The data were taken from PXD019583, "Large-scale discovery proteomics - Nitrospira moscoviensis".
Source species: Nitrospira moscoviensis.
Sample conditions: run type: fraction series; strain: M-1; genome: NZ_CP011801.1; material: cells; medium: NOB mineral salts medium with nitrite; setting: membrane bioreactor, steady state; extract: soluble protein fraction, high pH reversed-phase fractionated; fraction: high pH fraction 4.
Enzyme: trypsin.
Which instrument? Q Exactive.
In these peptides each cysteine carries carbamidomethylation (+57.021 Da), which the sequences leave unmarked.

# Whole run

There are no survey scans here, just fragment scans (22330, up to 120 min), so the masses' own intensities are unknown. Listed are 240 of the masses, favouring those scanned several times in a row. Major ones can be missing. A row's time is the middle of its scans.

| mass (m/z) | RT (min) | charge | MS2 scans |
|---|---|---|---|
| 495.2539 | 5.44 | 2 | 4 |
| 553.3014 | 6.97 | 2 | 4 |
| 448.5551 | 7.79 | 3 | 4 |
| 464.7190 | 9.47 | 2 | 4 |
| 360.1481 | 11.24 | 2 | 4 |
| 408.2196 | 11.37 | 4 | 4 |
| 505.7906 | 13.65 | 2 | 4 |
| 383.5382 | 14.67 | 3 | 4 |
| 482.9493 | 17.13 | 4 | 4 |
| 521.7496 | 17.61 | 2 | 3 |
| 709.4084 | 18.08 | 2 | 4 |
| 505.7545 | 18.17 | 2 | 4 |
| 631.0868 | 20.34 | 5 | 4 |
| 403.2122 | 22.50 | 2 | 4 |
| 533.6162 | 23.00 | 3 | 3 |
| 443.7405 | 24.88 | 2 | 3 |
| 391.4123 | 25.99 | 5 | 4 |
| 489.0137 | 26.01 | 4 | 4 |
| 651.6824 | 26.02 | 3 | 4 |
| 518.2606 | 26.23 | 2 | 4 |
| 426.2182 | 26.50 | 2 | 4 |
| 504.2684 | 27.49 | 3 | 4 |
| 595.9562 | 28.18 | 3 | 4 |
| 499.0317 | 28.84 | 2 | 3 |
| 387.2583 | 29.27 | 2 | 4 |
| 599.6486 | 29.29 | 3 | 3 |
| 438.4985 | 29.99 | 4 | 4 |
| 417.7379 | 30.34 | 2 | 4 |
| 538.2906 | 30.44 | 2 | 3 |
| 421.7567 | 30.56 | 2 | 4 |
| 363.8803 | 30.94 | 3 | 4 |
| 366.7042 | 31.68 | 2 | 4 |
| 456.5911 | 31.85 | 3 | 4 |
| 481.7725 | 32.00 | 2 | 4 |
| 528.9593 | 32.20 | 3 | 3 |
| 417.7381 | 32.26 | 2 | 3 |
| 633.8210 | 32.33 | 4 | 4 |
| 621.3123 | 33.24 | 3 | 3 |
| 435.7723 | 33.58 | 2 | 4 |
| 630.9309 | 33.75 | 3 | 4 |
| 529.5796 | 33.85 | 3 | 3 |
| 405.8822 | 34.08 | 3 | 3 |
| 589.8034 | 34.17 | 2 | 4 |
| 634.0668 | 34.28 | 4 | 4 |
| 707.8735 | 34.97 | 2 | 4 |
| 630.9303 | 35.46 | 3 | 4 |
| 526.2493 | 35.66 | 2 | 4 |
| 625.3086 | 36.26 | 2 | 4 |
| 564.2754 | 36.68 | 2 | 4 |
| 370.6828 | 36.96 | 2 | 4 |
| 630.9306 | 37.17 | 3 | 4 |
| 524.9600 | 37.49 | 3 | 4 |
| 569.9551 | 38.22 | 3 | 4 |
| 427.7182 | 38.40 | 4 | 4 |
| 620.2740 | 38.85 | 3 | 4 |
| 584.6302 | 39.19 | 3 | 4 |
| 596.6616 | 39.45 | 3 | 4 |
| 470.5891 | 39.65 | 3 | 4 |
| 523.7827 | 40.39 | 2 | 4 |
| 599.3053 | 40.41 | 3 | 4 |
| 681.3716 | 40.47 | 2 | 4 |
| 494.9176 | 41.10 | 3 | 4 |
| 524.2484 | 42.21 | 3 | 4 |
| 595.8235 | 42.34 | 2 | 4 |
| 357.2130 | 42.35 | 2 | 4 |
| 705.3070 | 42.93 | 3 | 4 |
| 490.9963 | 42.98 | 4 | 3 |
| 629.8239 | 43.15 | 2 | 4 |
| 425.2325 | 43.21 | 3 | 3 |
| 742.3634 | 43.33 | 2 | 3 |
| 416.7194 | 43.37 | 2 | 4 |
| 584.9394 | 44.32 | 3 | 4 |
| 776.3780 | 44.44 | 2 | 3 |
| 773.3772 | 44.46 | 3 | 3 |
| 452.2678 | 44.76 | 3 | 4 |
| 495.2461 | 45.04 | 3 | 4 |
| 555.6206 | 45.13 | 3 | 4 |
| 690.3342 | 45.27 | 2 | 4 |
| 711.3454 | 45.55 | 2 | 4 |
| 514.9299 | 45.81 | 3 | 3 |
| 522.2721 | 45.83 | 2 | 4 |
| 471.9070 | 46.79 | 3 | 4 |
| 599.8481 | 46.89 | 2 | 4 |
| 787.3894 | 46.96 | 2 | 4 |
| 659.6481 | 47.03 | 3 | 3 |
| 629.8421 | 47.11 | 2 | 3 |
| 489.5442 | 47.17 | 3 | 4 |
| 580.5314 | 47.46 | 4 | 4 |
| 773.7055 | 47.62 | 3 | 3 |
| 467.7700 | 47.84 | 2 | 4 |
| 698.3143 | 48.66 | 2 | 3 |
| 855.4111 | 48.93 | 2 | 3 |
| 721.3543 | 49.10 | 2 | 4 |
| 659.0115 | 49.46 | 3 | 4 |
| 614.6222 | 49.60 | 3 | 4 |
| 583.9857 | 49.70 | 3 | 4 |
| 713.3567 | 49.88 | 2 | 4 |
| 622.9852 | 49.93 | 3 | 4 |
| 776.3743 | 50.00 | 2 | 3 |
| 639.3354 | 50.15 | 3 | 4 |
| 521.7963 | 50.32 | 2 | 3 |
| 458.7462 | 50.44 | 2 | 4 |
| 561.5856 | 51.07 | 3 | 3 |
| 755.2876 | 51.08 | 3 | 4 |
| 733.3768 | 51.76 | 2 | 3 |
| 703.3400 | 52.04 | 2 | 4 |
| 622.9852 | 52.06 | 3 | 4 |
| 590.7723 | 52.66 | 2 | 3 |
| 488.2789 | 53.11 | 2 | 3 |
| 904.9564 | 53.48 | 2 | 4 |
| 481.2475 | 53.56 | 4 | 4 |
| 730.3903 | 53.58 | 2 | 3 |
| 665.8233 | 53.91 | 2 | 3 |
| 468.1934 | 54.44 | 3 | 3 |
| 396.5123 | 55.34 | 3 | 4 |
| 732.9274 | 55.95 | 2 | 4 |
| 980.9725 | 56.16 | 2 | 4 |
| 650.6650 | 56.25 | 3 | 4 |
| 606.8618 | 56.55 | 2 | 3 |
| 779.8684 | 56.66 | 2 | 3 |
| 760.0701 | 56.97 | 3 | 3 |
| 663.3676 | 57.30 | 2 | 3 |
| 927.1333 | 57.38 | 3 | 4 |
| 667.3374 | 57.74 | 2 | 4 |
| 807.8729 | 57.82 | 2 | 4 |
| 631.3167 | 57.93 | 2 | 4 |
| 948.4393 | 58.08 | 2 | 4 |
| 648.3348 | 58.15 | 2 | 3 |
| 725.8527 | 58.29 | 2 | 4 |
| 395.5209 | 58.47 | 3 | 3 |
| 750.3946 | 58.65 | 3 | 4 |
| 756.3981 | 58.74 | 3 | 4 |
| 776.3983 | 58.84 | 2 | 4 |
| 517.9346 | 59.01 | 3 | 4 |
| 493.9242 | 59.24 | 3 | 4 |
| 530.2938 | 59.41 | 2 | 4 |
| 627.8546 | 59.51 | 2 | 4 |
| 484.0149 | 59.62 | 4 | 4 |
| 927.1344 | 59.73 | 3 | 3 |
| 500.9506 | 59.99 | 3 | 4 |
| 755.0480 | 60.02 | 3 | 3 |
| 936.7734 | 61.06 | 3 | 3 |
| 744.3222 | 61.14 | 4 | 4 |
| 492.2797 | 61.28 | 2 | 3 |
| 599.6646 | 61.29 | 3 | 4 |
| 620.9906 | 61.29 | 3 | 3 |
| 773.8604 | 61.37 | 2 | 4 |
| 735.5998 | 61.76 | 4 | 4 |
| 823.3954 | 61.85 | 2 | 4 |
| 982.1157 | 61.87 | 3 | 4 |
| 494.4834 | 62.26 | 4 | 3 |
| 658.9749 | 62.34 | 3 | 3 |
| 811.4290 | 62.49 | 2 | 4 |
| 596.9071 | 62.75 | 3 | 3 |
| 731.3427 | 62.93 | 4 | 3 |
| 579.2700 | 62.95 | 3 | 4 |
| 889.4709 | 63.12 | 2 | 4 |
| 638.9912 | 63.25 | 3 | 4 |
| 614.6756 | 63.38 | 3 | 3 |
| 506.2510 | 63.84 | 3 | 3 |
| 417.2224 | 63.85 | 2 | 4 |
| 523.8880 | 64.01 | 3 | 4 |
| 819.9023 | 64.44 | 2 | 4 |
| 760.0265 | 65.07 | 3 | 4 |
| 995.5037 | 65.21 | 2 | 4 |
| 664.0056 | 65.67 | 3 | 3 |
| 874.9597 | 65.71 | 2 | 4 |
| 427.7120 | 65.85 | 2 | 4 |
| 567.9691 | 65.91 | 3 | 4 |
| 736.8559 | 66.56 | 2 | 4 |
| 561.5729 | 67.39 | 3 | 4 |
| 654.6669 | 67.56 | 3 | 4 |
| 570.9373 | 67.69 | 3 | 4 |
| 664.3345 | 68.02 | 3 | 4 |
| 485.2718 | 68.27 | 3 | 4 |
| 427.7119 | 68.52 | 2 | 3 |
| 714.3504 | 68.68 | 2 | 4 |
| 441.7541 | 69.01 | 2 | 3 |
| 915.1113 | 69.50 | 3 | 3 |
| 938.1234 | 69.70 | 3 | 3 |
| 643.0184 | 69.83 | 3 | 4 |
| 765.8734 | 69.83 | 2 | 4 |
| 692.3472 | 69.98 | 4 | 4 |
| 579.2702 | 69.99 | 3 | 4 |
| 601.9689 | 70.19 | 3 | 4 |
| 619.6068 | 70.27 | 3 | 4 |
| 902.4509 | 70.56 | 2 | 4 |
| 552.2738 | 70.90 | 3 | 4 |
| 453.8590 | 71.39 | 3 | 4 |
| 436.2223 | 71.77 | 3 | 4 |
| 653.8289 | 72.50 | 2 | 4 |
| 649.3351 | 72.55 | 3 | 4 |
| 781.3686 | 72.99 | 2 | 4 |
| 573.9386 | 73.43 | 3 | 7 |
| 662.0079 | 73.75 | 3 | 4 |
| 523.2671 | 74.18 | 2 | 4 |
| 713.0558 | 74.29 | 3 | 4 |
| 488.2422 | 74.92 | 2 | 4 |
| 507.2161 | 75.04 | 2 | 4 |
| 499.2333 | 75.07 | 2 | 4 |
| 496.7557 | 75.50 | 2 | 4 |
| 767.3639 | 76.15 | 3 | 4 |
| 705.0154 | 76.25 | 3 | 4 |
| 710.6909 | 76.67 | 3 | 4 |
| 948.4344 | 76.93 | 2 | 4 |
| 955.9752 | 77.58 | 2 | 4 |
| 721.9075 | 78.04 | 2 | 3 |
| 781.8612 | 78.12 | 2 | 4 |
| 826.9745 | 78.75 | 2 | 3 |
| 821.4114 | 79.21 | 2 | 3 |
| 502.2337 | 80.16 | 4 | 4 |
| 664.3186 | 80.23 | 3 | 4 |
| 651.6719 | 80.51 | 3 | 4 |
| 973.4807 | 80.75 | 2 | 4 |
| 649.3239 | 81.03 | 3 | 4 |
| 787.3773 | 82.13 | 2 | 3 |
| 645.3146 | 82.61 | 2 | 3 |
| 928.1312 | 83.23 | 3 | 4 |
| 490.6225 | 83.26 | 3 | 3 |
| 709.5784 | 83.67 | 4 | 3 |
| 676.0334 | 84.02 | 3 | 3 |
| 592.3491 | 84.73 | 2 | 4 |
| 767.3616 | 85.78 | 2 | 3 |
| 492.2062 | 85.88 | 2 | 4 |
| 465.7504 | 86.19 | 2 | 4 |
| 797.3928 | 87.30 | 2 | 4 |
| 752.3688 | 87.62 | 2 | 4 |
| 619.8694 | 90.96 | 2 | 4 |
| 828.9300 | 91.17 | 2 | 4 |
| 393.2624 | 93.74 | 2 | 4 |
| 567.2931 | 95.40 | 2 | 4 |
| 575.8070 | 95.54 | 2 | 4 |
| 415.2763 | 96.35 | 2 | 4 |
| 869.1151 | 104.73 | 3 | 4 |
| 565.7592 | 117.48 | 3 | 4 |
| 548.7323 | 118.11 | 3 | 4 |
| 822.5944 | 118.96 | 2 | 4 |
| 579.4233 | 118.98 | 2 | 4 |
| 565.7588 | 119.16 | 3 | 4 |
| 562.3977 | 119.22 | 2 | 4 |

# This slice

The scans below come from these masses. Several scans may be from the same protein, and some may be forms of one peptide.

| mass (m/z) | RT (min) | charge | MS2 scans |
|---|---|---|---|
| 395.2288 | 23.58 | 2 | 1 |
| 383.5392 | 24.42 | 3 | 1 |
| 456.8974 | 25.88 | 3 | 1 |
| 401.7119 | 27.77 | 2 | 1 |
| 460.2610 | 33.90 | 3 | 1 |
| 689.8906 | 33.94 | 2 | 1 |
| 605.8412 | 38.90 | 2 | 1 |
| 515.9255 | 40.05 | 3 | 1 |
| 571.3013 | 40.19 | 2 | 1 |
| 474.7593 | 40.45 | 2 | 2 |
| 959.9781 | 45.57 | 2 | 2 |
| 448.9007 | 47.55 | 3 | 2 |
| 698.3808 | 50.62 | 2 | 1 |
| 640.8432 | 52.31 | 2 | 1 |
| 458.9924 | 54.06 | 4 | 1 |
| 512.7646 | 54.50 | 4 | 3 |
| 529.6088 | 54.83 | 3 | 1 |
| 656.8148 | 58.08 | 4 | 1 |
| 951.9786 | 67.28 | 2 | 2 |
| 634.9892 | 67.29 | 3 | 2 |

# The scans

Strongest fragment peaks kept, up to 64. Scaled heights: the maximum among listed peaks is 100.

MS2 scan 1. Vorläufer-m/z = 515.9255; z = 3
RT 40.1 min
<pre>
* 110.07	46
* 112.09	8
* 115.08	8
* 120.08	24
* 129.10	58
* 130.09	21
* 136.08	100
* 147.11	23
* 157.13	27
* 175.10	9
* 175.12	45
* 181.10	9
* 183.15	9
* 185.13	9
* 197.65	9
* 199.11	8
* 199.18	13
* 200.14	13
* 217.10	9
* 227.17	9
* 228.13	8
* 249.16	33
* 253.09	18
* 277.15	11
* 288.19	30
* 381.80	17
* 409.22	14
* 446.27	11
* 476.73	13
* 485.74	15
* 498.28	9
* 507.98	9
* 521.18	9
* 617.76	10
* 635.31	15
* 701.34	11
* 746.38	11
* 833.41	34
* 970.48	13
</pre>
Ions assigned: 175.12 -> y1, 446.27 -> y4, 746.38 -> y7, 833.41 -> y8, 970.48 -> y9, 485.74 -> y9(2+), 635.31 -> y12(2+), 277.15 -> b2, 476.73 -> y9-18(2+), 249.16 -> a2, 157.13 -> AL-28 internal, 185.13 -> AL internal, 253.09 -> DH internal, 110.07 -> Imm-H, 112.09 -> Imm-R-17, 136.08 -> Imm-Y
Proposed peptides: {"IYALDHSNDAALSR": 0.90}
From: HD/PDEase domain-containing protein (NITMOv2_3545, A0A0K2GH56)

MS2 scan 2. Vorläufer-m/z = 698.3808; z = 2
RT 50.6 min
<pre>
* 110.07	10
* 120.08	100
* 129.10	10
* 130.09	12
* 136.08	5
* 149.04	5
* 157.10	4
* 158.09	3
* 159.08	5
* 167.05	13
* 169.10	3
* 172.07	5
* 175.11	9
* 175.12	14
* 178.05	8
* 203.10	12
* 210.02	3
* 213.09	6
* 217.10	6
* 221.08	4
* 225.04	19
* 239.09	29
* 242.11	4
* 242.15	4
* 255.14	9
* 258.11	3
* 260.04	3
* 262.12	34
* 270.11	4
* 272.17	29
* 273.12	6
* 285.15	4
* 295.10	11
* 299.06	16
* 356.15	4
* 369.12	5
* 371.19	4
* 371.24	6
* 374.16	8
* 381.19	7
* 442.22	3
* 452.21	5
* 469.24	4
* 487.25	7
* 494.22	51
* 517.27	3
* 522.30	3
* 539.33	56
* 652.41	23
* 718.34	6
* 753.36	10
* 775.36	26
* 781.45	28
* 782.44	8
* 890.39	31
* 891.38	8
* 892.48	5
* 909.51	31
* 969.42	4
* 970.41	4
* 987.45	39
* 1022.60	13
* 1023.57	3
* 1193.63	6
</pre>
Ions assigned: 175.12 -> y1, 272.17 -> y2, 371.24 -> y3, 539.33 -> y5, 652.41 -> y6, 781.45 -> y7, 909.51 -> y8, 1022.60 -> y9, 203.10 -> b2, 374.16 -> b4, 487.25 -> b5, 158.09 -> y1-17, 255.14 -> y2-17, 522.30 -> y5-17, 892.48 -> y8-17, 242.11 -> b3-18, 356.15 -> b4-18, 469.24 -> b5-18, 175.11 -> a2, 273.12 -> TGN internal, 285.15 -> GNL internal, 371.19 -> LQE internal
Proposed peptides: {"TTGNLQELPAVPR": 0.99}
From: Penicillin-binding protein 2 (mrdA, A0A0K2G8K4)

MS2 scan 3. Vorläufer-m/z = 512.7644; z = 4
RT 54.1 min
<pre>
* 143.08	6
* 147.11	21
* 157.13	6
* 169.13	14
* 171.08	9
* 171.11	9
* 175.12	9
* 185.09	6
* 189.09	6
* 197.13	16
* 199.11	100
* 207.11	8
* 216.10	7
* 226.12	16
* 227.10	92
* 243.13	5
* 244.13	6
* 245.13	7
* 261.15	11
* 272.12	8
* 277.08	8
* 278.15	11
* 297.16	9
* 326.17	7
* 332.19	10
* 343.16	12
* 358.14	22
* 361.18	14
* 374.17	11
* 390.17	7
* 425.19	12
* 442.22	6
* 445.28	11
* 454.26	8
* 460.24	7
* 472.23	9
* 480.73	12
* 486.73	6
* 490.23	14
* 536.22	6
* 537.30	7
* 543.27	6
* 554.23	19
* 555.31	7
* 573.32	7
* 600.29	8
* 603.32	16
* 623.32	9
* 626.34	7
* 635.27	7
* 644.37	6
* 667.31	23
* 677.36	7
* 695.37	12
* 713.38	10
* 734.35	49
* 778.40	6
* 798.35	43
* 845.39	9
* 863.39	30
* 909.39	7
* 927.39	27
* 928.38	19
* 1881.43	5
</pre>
Ions assigned: 147.11 -> y1, 261.15 -> y2, 332.19 -> y3, 445.28 -> y4, 216.10 -> b2, 486.73 -> b8(2+), 543.27 -> b9(2+), 244.13 -> y2-17, 374.17 -> b6-17(2+)
Proposed peptides: {"TNKEYQAHLFEIELANK": 0.90}
From: Uncharacterized protein (NITMOv2_0848, A0A0K2G8J3)

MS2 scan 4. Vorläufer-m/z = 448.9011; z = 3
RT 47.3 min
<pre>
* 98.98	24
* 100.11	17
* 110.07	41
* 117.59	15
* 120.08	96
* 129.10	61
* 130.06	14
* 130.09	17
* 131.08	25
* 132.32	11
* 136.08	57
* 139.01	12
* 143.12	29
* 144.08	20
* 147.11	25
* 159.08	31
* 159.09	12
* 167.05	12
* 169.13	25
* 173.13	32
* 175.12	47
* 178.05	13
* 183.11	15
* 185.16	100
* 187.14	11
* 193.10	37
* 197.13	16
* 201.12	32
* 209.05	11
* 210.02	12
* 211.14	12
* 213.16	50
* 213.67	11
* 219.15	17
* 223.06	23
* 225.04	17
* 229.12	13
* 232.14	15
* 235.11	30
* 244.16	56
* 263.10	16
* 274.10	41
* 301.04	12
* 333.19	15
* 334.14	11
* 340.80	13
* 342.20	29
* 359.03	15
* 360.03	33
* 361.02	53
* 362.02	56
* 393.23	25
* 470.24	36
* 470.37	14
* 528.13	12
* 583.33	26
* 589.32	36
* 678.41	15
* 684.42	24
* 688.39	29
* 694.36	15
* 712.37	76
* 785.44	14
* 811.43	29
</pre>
Ions assigned: 175.12 -> y1, 232.14 -> y2, 333.19 -> y3, 470.24 -> y4, 583.33 -> y5, 712.37 -> y6, 811.43 -> y7, 201.12 -> b2, 694.36 -> y6-18, 183.11 -> b2-18, 173.13 -> a2, 244.16 -> a3, 274.10 -> SAD internal, 334.14 -> ADF internal, 342.20 -> VEL internal, 110.07 -> Imm-H, 120.08 -> Imm-F
Proposed peptides: {"ISADFVELHTGR": 0.99}
From: Pyridoxine 5'-phosphate synthase (pdxJ, A0A0K2GIY9)

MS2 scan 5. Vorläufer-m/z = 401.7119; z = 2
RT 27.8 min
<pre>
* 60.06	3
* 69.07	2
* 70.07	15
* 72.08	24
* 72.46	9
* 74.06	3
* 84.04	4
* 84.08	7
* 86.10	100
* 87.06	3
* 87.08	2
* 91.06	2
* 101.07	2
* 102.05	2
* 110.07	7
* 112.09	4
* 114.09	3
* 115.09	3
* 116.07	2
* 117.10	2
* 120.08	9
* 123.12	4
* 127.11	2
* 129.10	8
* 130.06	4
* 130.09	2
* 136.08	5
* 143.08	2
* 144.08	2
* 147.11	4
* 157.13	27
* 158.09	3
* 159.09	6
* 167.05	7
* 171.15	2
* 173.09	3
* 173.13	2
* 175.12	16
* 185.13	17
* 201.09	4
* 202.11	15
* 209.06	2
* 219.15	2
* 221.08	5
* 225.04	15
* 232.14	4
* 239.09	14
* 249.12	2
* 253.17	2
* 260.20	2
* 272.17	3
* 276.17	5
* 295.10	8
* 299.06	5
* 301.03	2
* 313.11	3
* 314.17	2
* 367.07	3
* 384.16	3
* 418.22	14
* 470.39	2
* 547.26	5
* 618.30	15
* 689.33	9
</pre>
Ions assigned: 175.12 -> y1, 232.14 -> y2, 418.22 -> y3, 547.26 -> y4, 618.30 -> y5, 689.33 -> y6, 185.13 -> b2, 158.09 -> y1-17, 157.13 -> a2, 115.09 -> AA-28 internal, 143.08 -> AA internal, 173.09 -> AE-28 internal, 201.09 -> AE internal, 84.04 -> Imm-E-18, 86.10 -> Imm-L/I, 102.05 -> Imm-E, 112.09 -> Imm-R-17, 159.09 -> Imm-W
Proposed peptides: {"LAAEWGR": 0.99}
From: HD/PDEase domain-containing protein (NITMOv2_3545, A0A0K2GH56)

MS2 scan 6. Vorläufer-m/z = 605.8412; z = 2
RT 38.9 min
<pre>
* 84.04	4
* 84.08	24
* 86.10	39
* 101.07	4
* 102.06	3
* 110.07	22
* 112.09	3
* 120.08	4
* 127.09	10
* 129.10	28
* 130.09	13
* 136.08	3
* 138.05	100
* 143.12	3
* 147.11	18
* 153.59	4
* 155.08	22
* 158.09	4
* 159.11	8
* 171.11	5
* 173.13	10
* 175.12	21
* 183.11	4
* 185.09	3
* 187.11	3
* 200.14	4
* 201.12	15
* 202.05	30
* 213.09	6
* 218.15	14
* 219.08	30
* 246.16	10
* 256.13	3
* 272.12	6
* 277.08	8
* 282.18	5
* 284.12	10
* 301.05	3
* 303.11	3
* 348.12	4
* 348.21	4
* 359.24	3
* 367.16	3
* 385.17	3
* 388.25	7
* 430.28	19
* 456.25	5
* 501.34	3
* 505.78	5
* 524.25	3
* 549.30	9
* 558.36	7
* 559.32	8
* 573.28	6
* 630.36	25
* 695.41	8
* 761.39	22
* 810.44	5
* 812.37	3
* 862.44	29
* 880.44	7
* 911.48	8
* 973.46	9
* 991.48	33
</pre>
Ions assigned: 147.11 -> y1, 218.15 -> y2, 388.25 -> y4, 501.34 -> y5, 558.36 -> y6, 695.41 -> y7, 348.21 -> y7(2+), 810.44 -> y8, 911.48 -> y9, 456.25 -> y9(2+), 505.78 -> y10(2+), 549.30 -> y11(2+), 201.12 -> b2, 880.44 -> b9, 129.10 -> y1-18, 130.09 -> y1-17, 200.14 -> y2-18, 183.11 -> b2-18, 282.18 -> b3-18, 862.44 -> b9-18, 173.13 -> a2, 84.08 -> Imm-K-17, 86.10 -> Imm-L/I, 110.07 -> Imm-H
Proposed peptides: {"LSVTDHGIGIAK": 0.99}
From: histidine kinase (cztS, A0A0K2G7R8)
Probably co-isolated: AM[Oxidation]ETMAEALAR, 2+, precursor 605.28. Ions: 175.12 -> y1, 219.08 -> b2, 246.16 -> y2, 348.12 -> b3, 359.24 -> y3, 430.28 -> y4, 559.32 -> y5, 630.36 -> y6, 761.39 -> y7, 991.48 -> y9

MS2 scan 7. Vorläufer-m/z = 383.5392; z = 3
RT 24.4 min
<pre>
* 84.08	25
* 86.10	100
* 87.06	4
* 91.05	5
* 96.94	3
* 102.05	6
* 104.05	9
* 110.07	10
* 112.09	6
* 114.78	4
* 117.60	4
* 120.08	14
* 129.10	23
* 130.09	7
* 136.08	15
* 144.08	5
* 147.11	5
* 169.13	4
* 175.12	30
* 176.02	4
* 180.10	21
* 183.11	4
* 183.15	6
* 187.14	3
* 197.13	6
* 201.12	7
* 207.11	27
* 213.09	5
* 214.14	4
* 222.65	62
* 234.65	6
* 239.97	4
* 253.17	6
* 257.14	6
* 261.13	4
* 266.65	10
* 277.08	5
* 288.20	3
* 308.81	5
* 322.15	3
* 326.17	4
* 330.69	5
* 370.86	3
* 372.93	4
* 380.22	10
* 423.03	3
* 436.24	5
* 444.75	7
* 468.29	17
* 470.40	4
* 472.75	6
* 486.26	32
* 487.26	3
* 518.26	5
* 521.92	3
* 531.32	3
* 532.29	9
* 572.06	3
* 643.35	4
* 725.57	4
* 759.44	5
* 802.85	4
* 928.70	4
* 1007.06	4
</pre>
Ions assigned: 175.12 -> y1, 222.65 -> y3(2+), 330.69 -> y5(2+), 759.44 -> y6, 380.22 -> y6(2+), 444.75 -> y7(2+), 518.26 -> y8(2+), 261.13 -> b2, 214.14 -> y3-17(2+), 643.35 -> y5-17, 486.26 -> y8-64(2+), 197.13 -> b2-64, 326.17 -> b3-64, 86.10 -> Imm-L/I, 102.05 -> Imm-E, 104.05 -> Imm-M, 112.09 -> Imm-R-17
Proposed peptides: {"IM[Oxidation]EVTDLRR": 0.99}
From: Uncharacterized protein (NITMOv2_0848, A0A0K2G8J3)

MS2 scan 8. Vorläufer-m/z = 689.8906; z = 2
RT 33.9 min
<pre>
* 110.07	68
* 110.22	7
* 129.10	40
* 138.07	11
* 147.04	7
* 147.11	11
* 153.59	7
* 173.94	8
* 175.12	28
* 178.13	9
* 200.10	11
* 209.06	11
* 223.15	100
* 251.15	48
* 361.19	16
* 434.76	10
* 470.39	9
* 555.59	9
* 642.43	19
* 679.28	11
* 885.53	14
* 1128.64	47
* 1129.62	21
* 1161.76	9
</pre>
Ions assigned: 175.12 -> y1, 642.43 -> y5, 1128.64 -> y9, 251.15 -> b2, 361.19 -> b3-18, 223.15 -> a2, 110.07 -> Imm-H
Proposed peptides: {"HIQDKDLQLLR": 0.90}
From: Pyridoxine 5'-phosphate synthase (pdxJ, A0A0K2GIY9)

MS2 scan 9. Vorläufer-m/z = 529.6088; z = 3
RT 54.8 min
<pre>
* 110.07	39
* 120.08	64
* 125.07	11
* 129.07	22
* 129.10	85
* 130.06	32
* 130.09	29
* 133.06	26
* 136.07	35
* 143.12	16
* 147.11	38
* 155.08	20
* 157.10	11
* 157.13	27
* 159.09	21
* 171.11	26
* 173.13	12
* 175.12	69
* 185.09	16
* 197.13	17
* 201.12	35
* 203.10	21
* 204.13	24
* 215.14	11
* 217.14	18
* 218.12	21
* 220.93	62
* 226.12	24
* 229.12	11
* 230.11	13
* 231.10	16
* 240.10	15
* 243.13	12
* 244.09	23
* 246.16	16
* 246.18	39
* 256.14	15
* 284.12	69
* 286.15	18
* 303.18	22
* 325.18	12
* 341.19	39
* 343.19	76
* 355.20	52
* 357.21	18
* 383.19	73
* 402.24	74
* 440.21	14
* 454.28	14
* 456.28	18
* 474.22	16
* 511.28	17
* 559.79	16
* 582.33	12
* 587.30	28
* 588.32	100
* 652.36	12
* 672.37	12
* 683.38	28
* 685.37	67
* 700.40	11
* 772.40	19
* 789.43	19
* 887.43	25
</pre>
Ions assigned: 175.12 -> y1, 303.18 -> y2, 402.24 -> y3, 588.32 -> y4, 685.37 -> y5, 343.19 -> y5(2+), 772.40 -> y6, 887.43 -> y7, 231.10 -> b2, 474.22 -> b4, 587.30 -> b5, 286.15 -> y2-17, 203.10 -> a2, 357.21 -> KDL internal, 159.09 -> Imm-W
Proposed peptides: {"TEKDLIDSPWVQR": 0.99}
From: HD/PDEase domain-containing protein (NITMOv2_3545, A0A0K2GH56)

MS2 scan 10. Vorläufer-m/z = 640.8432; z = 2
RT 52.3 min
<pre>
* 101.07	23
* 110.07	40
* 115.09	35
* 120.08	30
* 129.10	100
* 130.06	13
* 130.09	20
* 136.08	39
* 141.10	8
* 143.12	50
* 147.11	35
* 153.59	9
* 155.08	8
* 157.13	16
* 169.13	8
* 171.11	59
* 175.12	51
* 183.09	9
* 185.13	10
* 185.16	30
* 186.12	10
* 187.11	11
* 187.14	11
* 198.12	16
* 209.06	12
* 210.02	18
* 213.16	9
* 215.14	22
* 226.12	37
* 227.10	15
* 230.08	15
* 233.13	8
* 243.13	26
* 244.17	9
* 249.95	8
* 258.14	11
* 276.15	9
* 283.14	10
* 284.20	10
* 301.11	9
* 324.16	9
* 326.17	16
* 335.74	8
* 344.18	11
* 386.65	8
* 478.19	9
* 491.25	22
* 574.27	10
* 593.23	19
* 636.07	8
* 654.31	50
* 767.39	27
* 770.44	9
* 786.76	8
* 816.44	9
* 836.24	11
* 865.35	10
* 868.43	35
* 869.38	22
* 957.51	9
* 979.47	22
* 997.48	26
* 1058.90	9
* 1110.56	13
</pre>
Ions assigned: 175.12 -> y1, 491.25 -> y5, 654.31 -> y6, 767.39 -> y7, 868.43 -> y8, 997.48 -> y9, 1110.56 -> y10, 171.11 -> b2, 284.20 -> b3, 979.47 -> y9-18, 143.12 -> a2, 326.17 -> LET-18 internal, 344.18 -> LET internal, 136.08 -> Imm-Y
Proposed peptides: {"AVLETLYSTGAR": 0.99}
From: Tyrosine recombinase XerC (xerC, A0A0K2G7R0)

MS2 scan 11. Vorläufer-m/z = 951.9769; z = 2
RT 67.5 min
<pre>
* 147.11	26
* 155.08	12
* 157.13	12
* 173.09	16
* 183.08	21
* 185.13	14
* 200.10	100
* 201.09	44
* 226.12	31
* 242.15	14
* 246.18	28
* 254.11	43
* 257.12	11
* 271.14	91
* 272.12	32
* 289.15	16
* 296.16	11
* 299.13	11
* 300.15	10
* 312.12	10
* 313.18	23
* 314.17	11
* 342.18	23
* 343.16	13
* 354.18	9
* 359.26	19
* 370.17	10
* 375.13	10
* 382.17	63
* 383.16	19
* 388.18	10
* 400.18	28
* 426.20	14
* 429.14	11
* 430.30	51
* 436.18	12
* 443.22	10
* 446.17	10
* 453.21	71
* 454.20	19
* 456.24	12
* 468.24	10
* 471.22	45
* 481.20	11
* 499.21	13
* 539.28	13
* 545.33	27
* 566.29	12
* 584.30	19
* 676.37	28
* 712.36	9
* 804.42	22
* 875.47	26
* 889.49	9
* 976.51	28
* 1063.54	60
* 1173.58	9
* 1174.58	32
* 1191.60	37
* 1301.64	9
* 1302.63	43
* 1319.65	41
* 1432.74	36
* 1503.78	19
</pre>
Ions assigned: 147.11 -> y1, 246.18 -> y2, 359.26 -> y3, 430.30 -> y4, 545.33 -> y5, 676.37 -> y6, 804.42 -> y7, 875.47 -> y8, 976.51 -> y9, 1063.54 -> y10, 1191.60 -> y11, 1319.65 -> y12, 1432.74 -> y13, 1503.78 -> y14, 201.09 -> b2, 272.12 -> b3, 400.18 -> b4, 471.22 -> b5, 584.30 -> b6, 712.36 -> b7, 1173.58 -> y11-18, 1174.58 -> y11-17, 1301.64 -> y12-18, 1302.63 -> y12-17, 183.08 -> b2-18, 254.11 -> b3-18, 382.17 -> b4-18, 383.16 -> b4-17, 453.21 -> b5-18, 566.29 -> b6-18, 173.09 -> a2, 443.22 -> a5, 157.13 -> AL-28 internal, 185.13 -> AL internal, 200.10 -> AQ internal, 242.15 -> LQ internal, 257.12 -> QQ internal, 271.14 -> AAQ internal, 300.15 -> DAL internal, 313.18 -> QAL internal, 342.18 -> AAQA internal, 375.13 -> QMD internal, 388.18 -> QSTA internal, 446.17 -> AQMD internal
Proposed peptides: {"EAAQALQQSTAQMDALVK": 0.99}
From: Uncharacterized protein (NITMOv2_0848, A0A0K2G8J3)

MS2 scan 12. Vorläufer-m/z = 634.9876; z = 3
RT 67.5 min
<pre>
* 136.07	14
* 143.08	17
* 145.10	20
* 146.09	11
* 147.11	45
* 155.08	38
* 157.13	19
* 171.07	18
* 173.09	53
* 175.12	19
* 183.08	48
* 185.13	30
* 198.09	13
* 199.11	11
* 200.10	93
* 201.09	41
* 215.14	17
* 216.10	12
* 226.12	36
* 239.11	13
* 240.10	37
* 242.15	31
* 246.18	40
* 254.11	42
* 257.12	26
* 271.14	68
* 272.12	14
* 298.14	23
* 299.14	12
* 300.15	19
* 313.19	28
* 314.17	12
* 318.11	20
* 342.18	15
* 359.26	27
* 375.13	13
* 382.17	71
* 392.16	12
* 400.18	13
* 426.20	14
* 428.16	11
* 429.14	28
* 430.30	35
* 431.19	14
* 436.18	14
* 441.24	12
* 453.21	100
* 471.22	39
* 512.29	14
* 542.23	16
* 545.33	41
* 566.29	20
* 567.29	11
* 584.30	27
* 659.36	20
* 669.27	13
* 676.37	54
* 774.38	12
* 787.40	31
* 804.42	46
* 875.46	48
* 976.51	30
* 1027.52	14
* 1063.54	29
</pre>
Same neutral mass as scan 11, at another charge and at about the same time. The peaks in common include that scan's y3, y4, y5, y6, y7, y8, y9 and y10.
Ions assigned: 147.11 -> y1, 246.18 -> y2, 359.26 -> y3, 430.30 -> y4, 545.33 -> y5, 676.37 -> y6, 804.42 -> y7, 875.46 -> y8, 976.51 -> y9, 1063.54 -> y10, 201.09 -> b2, 272.12 -> b3, 400.18 -> b4, 471.22 -> b5, 584.30 -> b6, 787.40 -> y7-17, 183.08 -> b2-18, 254.11 -> b3-18, 382.17 -> b4-18, 453.21 -> b5-18, 566.29 -> b6-18, 173.09 -> a2, 143.08 -> AA internal, 157.13 -> AL-28 internal, 185.13 -> AL internal, 198.09 -> QS-18 internal, 200.10 -> AQ internal, 216.10 -> QS internal, 242.15 -> LQ internal, 257.12 -> QQ internal, 271.14 -> AAQ internal, 300.15 -> DAL internal, 313.19 -> QAL internal, 318.11 -> MDA internal, 342.18 -> AAQA internal, 375.13 -> QMD internal, 431.19 -> MDAL internal, 441.24 -> QALQ internal
Proposed peptides: {"EAAQALQQSTAQMDALVK": 0.99}
From: Uncharacterized protein (NITMOv2_0848, A0A0K2G8J3)

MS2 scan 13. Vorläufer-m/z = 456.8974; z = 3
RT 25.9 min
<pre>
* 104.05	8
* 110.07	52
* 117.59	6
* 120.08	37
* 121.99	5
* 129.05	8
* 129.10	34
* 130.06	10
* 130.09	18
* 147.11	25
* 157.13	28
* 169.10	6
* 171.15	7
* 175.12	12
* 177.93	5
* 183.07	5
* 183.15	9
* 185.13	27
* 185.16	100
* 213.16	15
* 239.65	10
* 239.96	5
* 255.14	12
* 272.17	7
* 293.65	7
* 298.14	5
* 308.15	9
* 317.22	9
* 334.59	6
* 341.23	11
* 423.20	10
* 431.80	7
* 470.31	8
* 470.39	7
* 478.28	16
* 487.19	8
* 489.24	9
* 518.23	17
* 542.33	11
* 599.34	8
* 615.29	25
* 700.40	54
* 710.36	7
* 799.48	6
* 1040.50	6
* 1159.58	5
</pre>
Ions assigned: none made
Proposed peptides: unknown

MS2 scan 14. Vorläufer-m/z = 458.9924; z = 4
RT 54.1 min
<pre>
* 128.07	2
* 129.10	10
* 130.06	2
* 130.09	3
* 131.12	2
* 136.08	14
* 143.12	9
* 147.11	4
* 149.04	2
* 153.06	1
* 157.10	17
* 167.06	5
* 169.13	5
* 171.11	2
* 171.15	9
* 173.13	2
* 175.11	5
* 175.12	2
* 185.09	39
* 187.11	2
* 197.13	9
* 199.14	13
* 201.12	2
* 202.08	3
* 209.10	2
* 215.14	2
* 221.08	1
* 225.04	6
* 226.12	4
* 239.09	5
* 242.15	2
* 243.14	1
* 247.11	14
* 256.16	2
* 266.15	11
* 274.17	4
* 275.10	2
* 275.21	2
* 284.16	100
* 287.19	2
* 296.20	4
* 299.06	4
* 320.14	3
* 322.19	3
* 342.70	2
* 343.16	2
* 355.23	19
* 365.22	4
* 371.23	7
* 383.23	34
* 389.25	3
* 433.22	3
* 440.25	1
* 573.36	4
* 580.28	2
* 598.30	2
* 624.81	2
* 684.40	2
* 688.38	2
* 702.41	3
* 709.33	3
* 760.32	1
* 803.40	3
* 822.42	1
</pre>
Ions assigned: 147.11 -> y1, 275.21 -> y2, 389.25 -> y3, 573.36 -> y5, 287.19 -> y5(2+), 702.41 -> y6, 129.10 -> y1-18, 130.09 -> y1-17, 684.40 -> y6-18, 342.70 -> y6-18(2+), 275.10 -> b2-18, 136.08 -> Imm-Y
Proposed peptides: {"EYQAHLFEIELANKK": 0.90}
From: Uncharacterized protein (NITMOv2_0848, A0A0K2G8J3)

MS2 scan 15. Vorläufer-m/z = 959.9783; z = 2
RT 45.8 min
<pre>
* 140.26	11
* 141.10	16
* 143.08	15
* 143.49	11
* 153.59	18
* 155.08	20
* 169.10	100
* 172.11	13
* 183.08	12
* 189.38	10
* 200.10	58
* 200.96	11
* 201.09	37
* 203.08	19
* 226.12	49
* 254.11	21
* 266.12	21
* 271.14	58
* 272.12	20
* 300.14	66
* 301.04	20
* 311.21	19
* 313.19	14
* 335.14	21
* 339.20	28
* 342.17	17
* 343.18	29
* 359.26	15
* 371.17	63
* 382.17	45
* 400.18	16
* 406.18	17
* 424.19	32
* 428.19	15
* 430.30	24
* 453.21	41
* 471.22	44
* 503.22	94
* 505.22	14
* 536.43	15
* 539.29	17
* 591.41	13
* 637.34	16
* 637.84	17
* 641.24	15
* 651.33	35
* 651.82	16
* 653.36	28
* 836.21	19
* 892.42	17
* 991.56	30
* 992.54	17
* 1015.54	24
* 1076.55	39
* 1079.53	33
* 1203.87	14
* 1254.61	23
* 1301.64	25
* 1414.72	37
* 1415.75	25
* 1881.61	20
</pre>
Relative to scan 12, the neutral mass is about 16.00 Da heavier. Recurring here: that scan's b2, b3, b4, b5, y3 and y4. Moved by the same mass: scan 12's y10 to 1079.53.
Ions assigned: 359.26 -> y3, 430.30 -> y4, 1079.53 -> y10, 201.09 -> b2, 272.12 -> b3, 400.18 -> b4, 471.22 -> b5, 1015.54 -> y10-64, 183.08 -> b2-18, 254.11 -> b3-18, 382.17 -> b4-18, 453.21 -> b5-18
Proposed peptides: {"EAAQALQQSTAQM[Oxidation]DALVK": 0.90}
From: Uncharacterized protein (NITMOv2_0848, A0A0K2G8J3)

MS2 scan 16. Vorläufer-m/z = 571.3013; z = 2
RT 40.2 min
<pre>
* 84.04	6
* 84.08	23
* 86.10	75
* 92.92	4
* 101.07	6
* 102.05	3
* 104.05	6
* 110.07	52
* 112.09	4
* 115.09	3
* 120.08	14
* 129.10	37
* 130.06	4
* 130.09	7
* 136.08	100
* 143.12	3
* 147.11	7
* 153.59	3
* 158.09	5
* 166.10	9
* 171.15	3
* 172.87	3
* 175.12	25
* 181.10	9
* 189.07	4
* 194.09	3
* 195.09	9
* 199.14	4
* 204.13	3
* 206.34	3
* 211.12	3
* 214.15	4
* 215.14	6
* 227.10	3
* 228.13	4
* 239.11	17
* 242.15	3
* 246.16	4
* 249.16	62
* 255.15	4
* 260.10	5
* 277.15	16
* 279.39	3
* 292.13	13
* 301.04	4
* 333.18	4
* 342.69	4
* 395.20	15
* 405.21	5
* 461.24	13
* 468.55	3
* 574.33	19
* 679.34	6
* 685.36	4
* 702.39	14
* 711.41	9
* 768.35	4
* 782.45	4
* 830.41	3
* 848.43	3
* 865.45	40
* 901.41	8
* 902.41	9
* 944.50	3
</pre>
Ions assigned: 175.12 -> y1, 246.16 -> y2, 333.18 -> y3, 461.24 -> y4, 574.33 -> y5, 702.39 -> y6, 865.45 -> y7, 277.15 -> b2, 158.09 -> y1-17, 685.36 -> y6-17, 342.69 -> y6-18(2+), 848.43 -> y7-17, 249.16 -> a2, 242.15 -> QL internal, 292.13 -> YQ internal, 405.21 -> IYQ internal, 84.04 -> Imm-Q-17, 86.10 -> Imm-L/I, 101.07 -> Imm-Q, 112.09 -> Imm-R-17, 136.08 -> Imm-Y
Proposed peptides: {"YIYQLQSAR": 0.99}
From: HD/PDEase domain-containing protein (NITMOv2_3545, A0A0K2GH56)

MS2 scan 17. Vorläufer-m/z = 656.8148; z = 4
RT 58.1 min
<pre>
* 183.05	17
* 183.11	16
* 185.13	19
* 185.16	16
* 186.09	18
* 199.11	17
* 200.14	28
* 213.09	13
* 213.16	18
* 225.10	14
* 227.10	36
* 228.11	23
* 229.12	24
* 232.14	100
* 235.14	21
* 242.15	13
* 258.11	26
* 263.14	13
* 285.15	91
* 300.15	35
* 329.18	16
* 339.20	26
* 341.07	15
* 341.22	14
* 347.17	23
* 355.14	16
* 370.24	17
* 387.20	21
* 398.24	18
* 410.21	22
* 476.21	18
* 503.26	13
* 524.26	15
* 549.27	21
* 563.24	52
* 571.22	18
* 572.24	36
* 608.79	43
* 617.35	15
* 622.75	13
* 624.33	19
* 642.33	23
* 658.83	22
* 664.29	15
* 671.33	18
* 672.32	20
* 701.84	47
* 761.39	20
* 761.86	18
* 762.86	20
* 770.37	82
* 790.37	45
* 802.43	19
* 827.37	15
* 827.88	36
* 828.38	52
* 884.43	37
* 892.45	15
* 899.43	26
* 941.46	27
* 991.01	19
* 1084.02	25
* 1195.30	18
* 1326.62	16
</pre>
Ions assigned: 232.14 -> y2, 347.17 -> y3, 664.29 -> y6, 827.37 -> y14(2+), 186.09 -> b2, 285.15 -> b3, 398.24 -> b4, 370.24 -> a4, 827.88 -> y14(2+) M+1, 828.38 -> y14(2+) M+2
Proposed peptides: {"GQVLCIVEAMKLMN[Deamidated]EIESETDGR via the M+1 peak": 0.65}
From: Biotin carboxyl carrier protein of acetyl-CoA carboxylase (accB, A0A0K2GC14), if the peptide is right

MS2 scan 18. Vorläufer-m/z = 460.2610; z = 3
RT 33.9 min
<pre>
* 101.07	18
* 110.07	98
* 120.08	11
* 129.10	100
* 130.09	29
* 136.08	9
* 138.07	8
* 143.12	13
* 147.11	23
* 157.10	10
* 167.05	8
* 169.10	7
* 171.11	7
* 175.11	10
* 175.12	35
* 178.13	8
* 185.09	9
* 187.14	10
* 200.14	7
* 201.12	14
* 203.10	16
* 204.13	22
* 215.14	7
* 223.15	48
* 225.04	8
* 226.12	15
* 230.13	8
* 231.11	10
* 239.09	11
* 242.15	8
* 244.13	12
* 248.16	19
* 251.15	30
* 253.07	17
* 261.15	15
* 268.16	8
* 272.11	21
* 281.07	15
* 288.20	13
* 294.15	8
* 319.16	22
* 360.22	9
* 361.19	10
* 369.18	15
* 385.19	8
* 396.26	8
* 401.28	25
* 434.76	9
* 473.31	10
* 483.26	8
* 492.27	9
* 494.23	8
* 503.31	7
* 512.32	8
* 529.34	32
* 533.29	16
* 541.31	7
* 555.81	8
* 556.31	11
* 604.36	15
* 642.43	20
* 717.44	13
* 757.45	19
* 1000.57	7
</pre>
Same neutral mass as scan 8, in a different charge state and at about the same time. Recurring here: scan 8's b2, y1 and y5.
Ions assigned: 175.12 -> y1, 288.20 -> y2, 401.28 -> y3, 529.34 -> y4, 642.43 -> y5, 757.45 -> y6, 1000.57 -> y8, 251.15 -> b2, 494.23 -> b4, 369.18 -> b6(2+), 512.32 -> y4-17, 555.81 -> y9-18(2+), 556.31 -> y9-17(2+), 361.19 -> b3-18, 223.15 -> a2, 101.07 -> Imm-Q, 110.07 -> Imm-H
Proposed peptides: {"HIQDKDLQLLR": 0.99}
From: Pyridoxine 5'-phosphate synthase (pdxJ, A0A0K2GIY9)

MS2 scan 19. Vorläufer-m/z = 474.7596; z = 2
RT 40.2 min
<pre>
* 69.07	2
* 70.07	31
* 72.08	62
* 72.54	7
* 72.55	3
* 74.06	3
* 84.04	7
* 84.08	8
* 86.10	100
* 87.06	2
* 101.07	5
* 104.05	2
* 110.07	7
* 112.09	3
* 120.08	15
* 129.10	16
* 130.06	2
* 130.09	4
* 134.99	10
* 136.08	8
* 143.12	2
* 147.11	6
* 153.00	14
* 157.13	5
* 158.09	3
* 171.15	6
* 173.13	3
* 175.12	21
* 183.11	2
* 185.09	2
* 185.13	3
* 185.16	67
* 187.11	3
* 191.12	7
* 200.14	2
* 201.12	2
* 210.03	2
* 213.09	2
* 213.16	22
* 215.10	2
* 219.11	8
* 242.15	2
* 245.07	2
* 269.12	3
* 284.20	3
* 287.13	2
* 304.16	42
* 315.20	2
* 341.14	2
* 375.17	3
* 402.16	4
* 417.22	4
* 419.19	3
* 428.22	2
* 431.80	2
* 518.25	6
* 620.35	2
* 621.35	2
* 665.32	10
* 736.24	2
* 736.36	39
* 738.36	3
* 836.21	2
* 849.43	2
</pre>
Ions assigned: 175.12 -> y1, 304.16 -> y2, 419.19 -> y3, 518.25 -> y4, 665.32 -> y5, 736.36 -> y6, 213.16 -> b2, 284.20 -> b3, 158.09 -> y1-17, 287.13 -> y2-17, 402.16 -> y3-17, 185.16 -> a2, 157.13 -> IA-28 internal, 185.13 -> IA internal, 187.11 -> VD-28 internal, 191.12 -> AF-28 internal, 215.10 -> VD internal, 219.11 -> AF internal, 245.07 -> DE internal, 72.08 -> Imm-V, 84.04 -> Imm-E-18, 86.10 -> Imm-L/I, 112.09 -> Imm-R-17, 120.08 -> Imm-F
Proposed peptides: {"VIAFVDER": 0.99}
From: Putative Quinol-cytochrome c reductase, cytochrome b subunit (NITMOv2_0735, A0A0K2G872)

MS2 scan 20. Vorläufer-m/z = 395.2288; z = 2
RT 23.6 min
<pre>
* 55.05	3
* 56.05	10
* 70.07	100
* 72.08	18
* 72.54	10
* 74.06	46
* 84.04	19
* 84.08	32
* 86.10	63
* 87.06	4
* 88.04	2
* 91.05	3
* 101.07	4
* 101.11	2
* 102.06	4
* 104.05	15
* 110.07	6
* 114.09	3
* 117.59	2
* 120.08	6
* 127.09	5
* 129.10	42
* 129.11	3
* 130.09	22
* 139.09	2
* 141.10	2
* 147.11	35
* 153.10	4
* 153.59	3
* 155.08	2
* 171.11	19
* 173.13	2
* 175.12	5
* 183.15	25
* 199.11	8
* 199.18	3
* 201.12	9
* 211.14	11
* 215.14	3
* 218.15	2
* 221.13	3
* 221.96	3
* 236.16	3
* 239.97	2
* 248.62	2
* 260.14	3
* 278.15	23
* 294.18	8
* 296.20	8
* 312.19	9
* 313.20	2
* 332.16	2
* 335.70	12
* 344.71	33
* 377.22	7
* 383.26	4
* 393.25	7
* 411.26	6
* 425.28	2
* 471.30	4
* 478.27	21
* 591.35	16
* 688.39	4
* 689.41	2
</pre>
Ions assigned: 147.11 -> y1, 278.15 -> y2, 377.22 -> y3, 478.27 -> y4, 591.35 -> y5, 344.71 -> y6(2+), 199.11 -> b2, 312.19 -> b3, 129.10 -> y1-18, 130.09 -> y1-17, 260.14 -> y2-18, 335.70 -> y6-18(2+), 294.18 -> b3-18, 74.06 -> a1, 171.11 -> a2, 173.13 -> TV-28 internal, 183.15 -> PL-28 internal, 201.12 -> TV internal, 211.14 -> PL internal, 215.14 -> LT internal, 332.16 -> TVM internal, 411.26 -> PLTV internal, 70.07 -> Imm-P, 72.08 -> Imm-V, 84.08 -> Imm-K-17, 86.10 -> Imm-L/I, 101.11 -> Imm-K, 104.05 -> Imm-M
Proposed peptides: {"TPLTVMK": 0.99}
From: histidine kinase (cztS, A0A0K2G7R8)

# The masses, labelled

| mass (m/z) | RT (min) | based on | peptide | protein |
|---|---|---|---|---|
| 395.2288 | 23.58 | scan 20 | TPLTVMK | cztS |
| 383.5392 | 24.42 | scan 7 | IM[Oxidation]EVTDLRR | Uncharacterized protein (A0A0K2G8J3) |
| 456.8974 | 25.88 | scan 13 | unlabelled | - |
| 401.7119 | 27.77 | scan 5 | LAAEWGR | HD/PDEase domain-containing protein (A0A0K2GH56) |
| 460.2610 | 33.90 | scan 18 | HIQDKDLQLLR | pdxJ |
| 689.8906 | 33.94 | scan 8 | HIQDKDLQLLR | pdxJ |
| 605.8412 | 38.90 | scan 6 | LSVTDHGIGIAK | cztS |
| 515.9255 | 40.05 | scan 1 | IYALDHSNDAALSR | HD/PDEase domain-containing protein (A0A0K2GH56) |
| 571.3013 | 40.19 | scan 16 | YIYQLQSAR | HD/PDEase domain-containing protein (A0A0K2GH56) |
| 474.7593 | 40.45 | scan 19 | VIAFVDER | Putative Quinol-cytochrome c reductase, cytochrome b subunit (A0A0K2G872) |
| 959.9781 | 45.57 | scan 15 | EAAQALQQSTAQM[Oxidation]DALVK | Uncharacterized protein (A0A0K2G8J3) |
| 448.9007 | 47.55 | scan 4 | ISADFVELHTGR | pdxJ |
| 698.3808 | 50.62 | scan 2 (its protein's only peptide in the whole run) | TTGNLQELPAVPR | mrdA (rests on one peptide) |
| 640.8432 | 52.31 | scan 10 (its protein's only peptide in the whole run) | AVLETLYSTGAR | xerC (rests on one peptide) |
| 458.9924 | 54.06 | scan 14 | EYQAHLFEIELANKK | Uncharacterized protein (A0A0K2G8J3) |
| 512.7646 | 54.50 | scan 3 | TNKEYQAHLFEIELANK | Uncharacterized protein (A0A0K2G8J3) |
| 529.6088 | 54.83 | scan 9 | TEKDLIDSPWVQR | HD/PDEase domain-containing protein (A0A0K2GH56) |
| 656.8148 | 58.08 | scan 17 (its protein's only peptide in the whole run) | GQVLCIVEAMKLMN[Deamidated]EIESETDGR via the M+1 peak (uncertain) | accB, if the peptide is right (rests on one peptide) |
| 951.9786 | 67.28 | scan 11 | EAAQALQQSTAQMDALVK | Uncharacterized protein (A0A0K2G8J3) |
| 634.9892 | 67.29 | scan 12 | EAAQALQQSTAQMDALVK | Uncharacterized protein (A0A0K2G8J3) |

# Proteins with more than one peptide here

- Scans 1, 5, 9 and 16: 4 peptides of HD/PDEase domain-containing protein (NITMOv2_3545, A0A0K2GH56). These scans cover residues 40-52, 55-63, 334-340 and 442-455 of its 472 residues.
- Scans 3, 7, 11, 12, 14 and 15: 4 peptides of Uncharacterized protein (NITMOv2_0848, A0A0K2G8J3). These scans cover residues 18-26, 41-58 and 86-103 of its 257 residues.
- Scans 4, 8 and 18: 2 peptides of Pyridoxine 5'-phosphate synthase (pdxJ, A0A0K2GIY9). These scans cover residues 50-60 and 145-156 of its 237 residues.
- Scans 6 and 20: 2 peptides of histidine kinase (cztS, A0A0K2G7R8). These scans cover residues 255-261 and 391-402 of its 467 residues.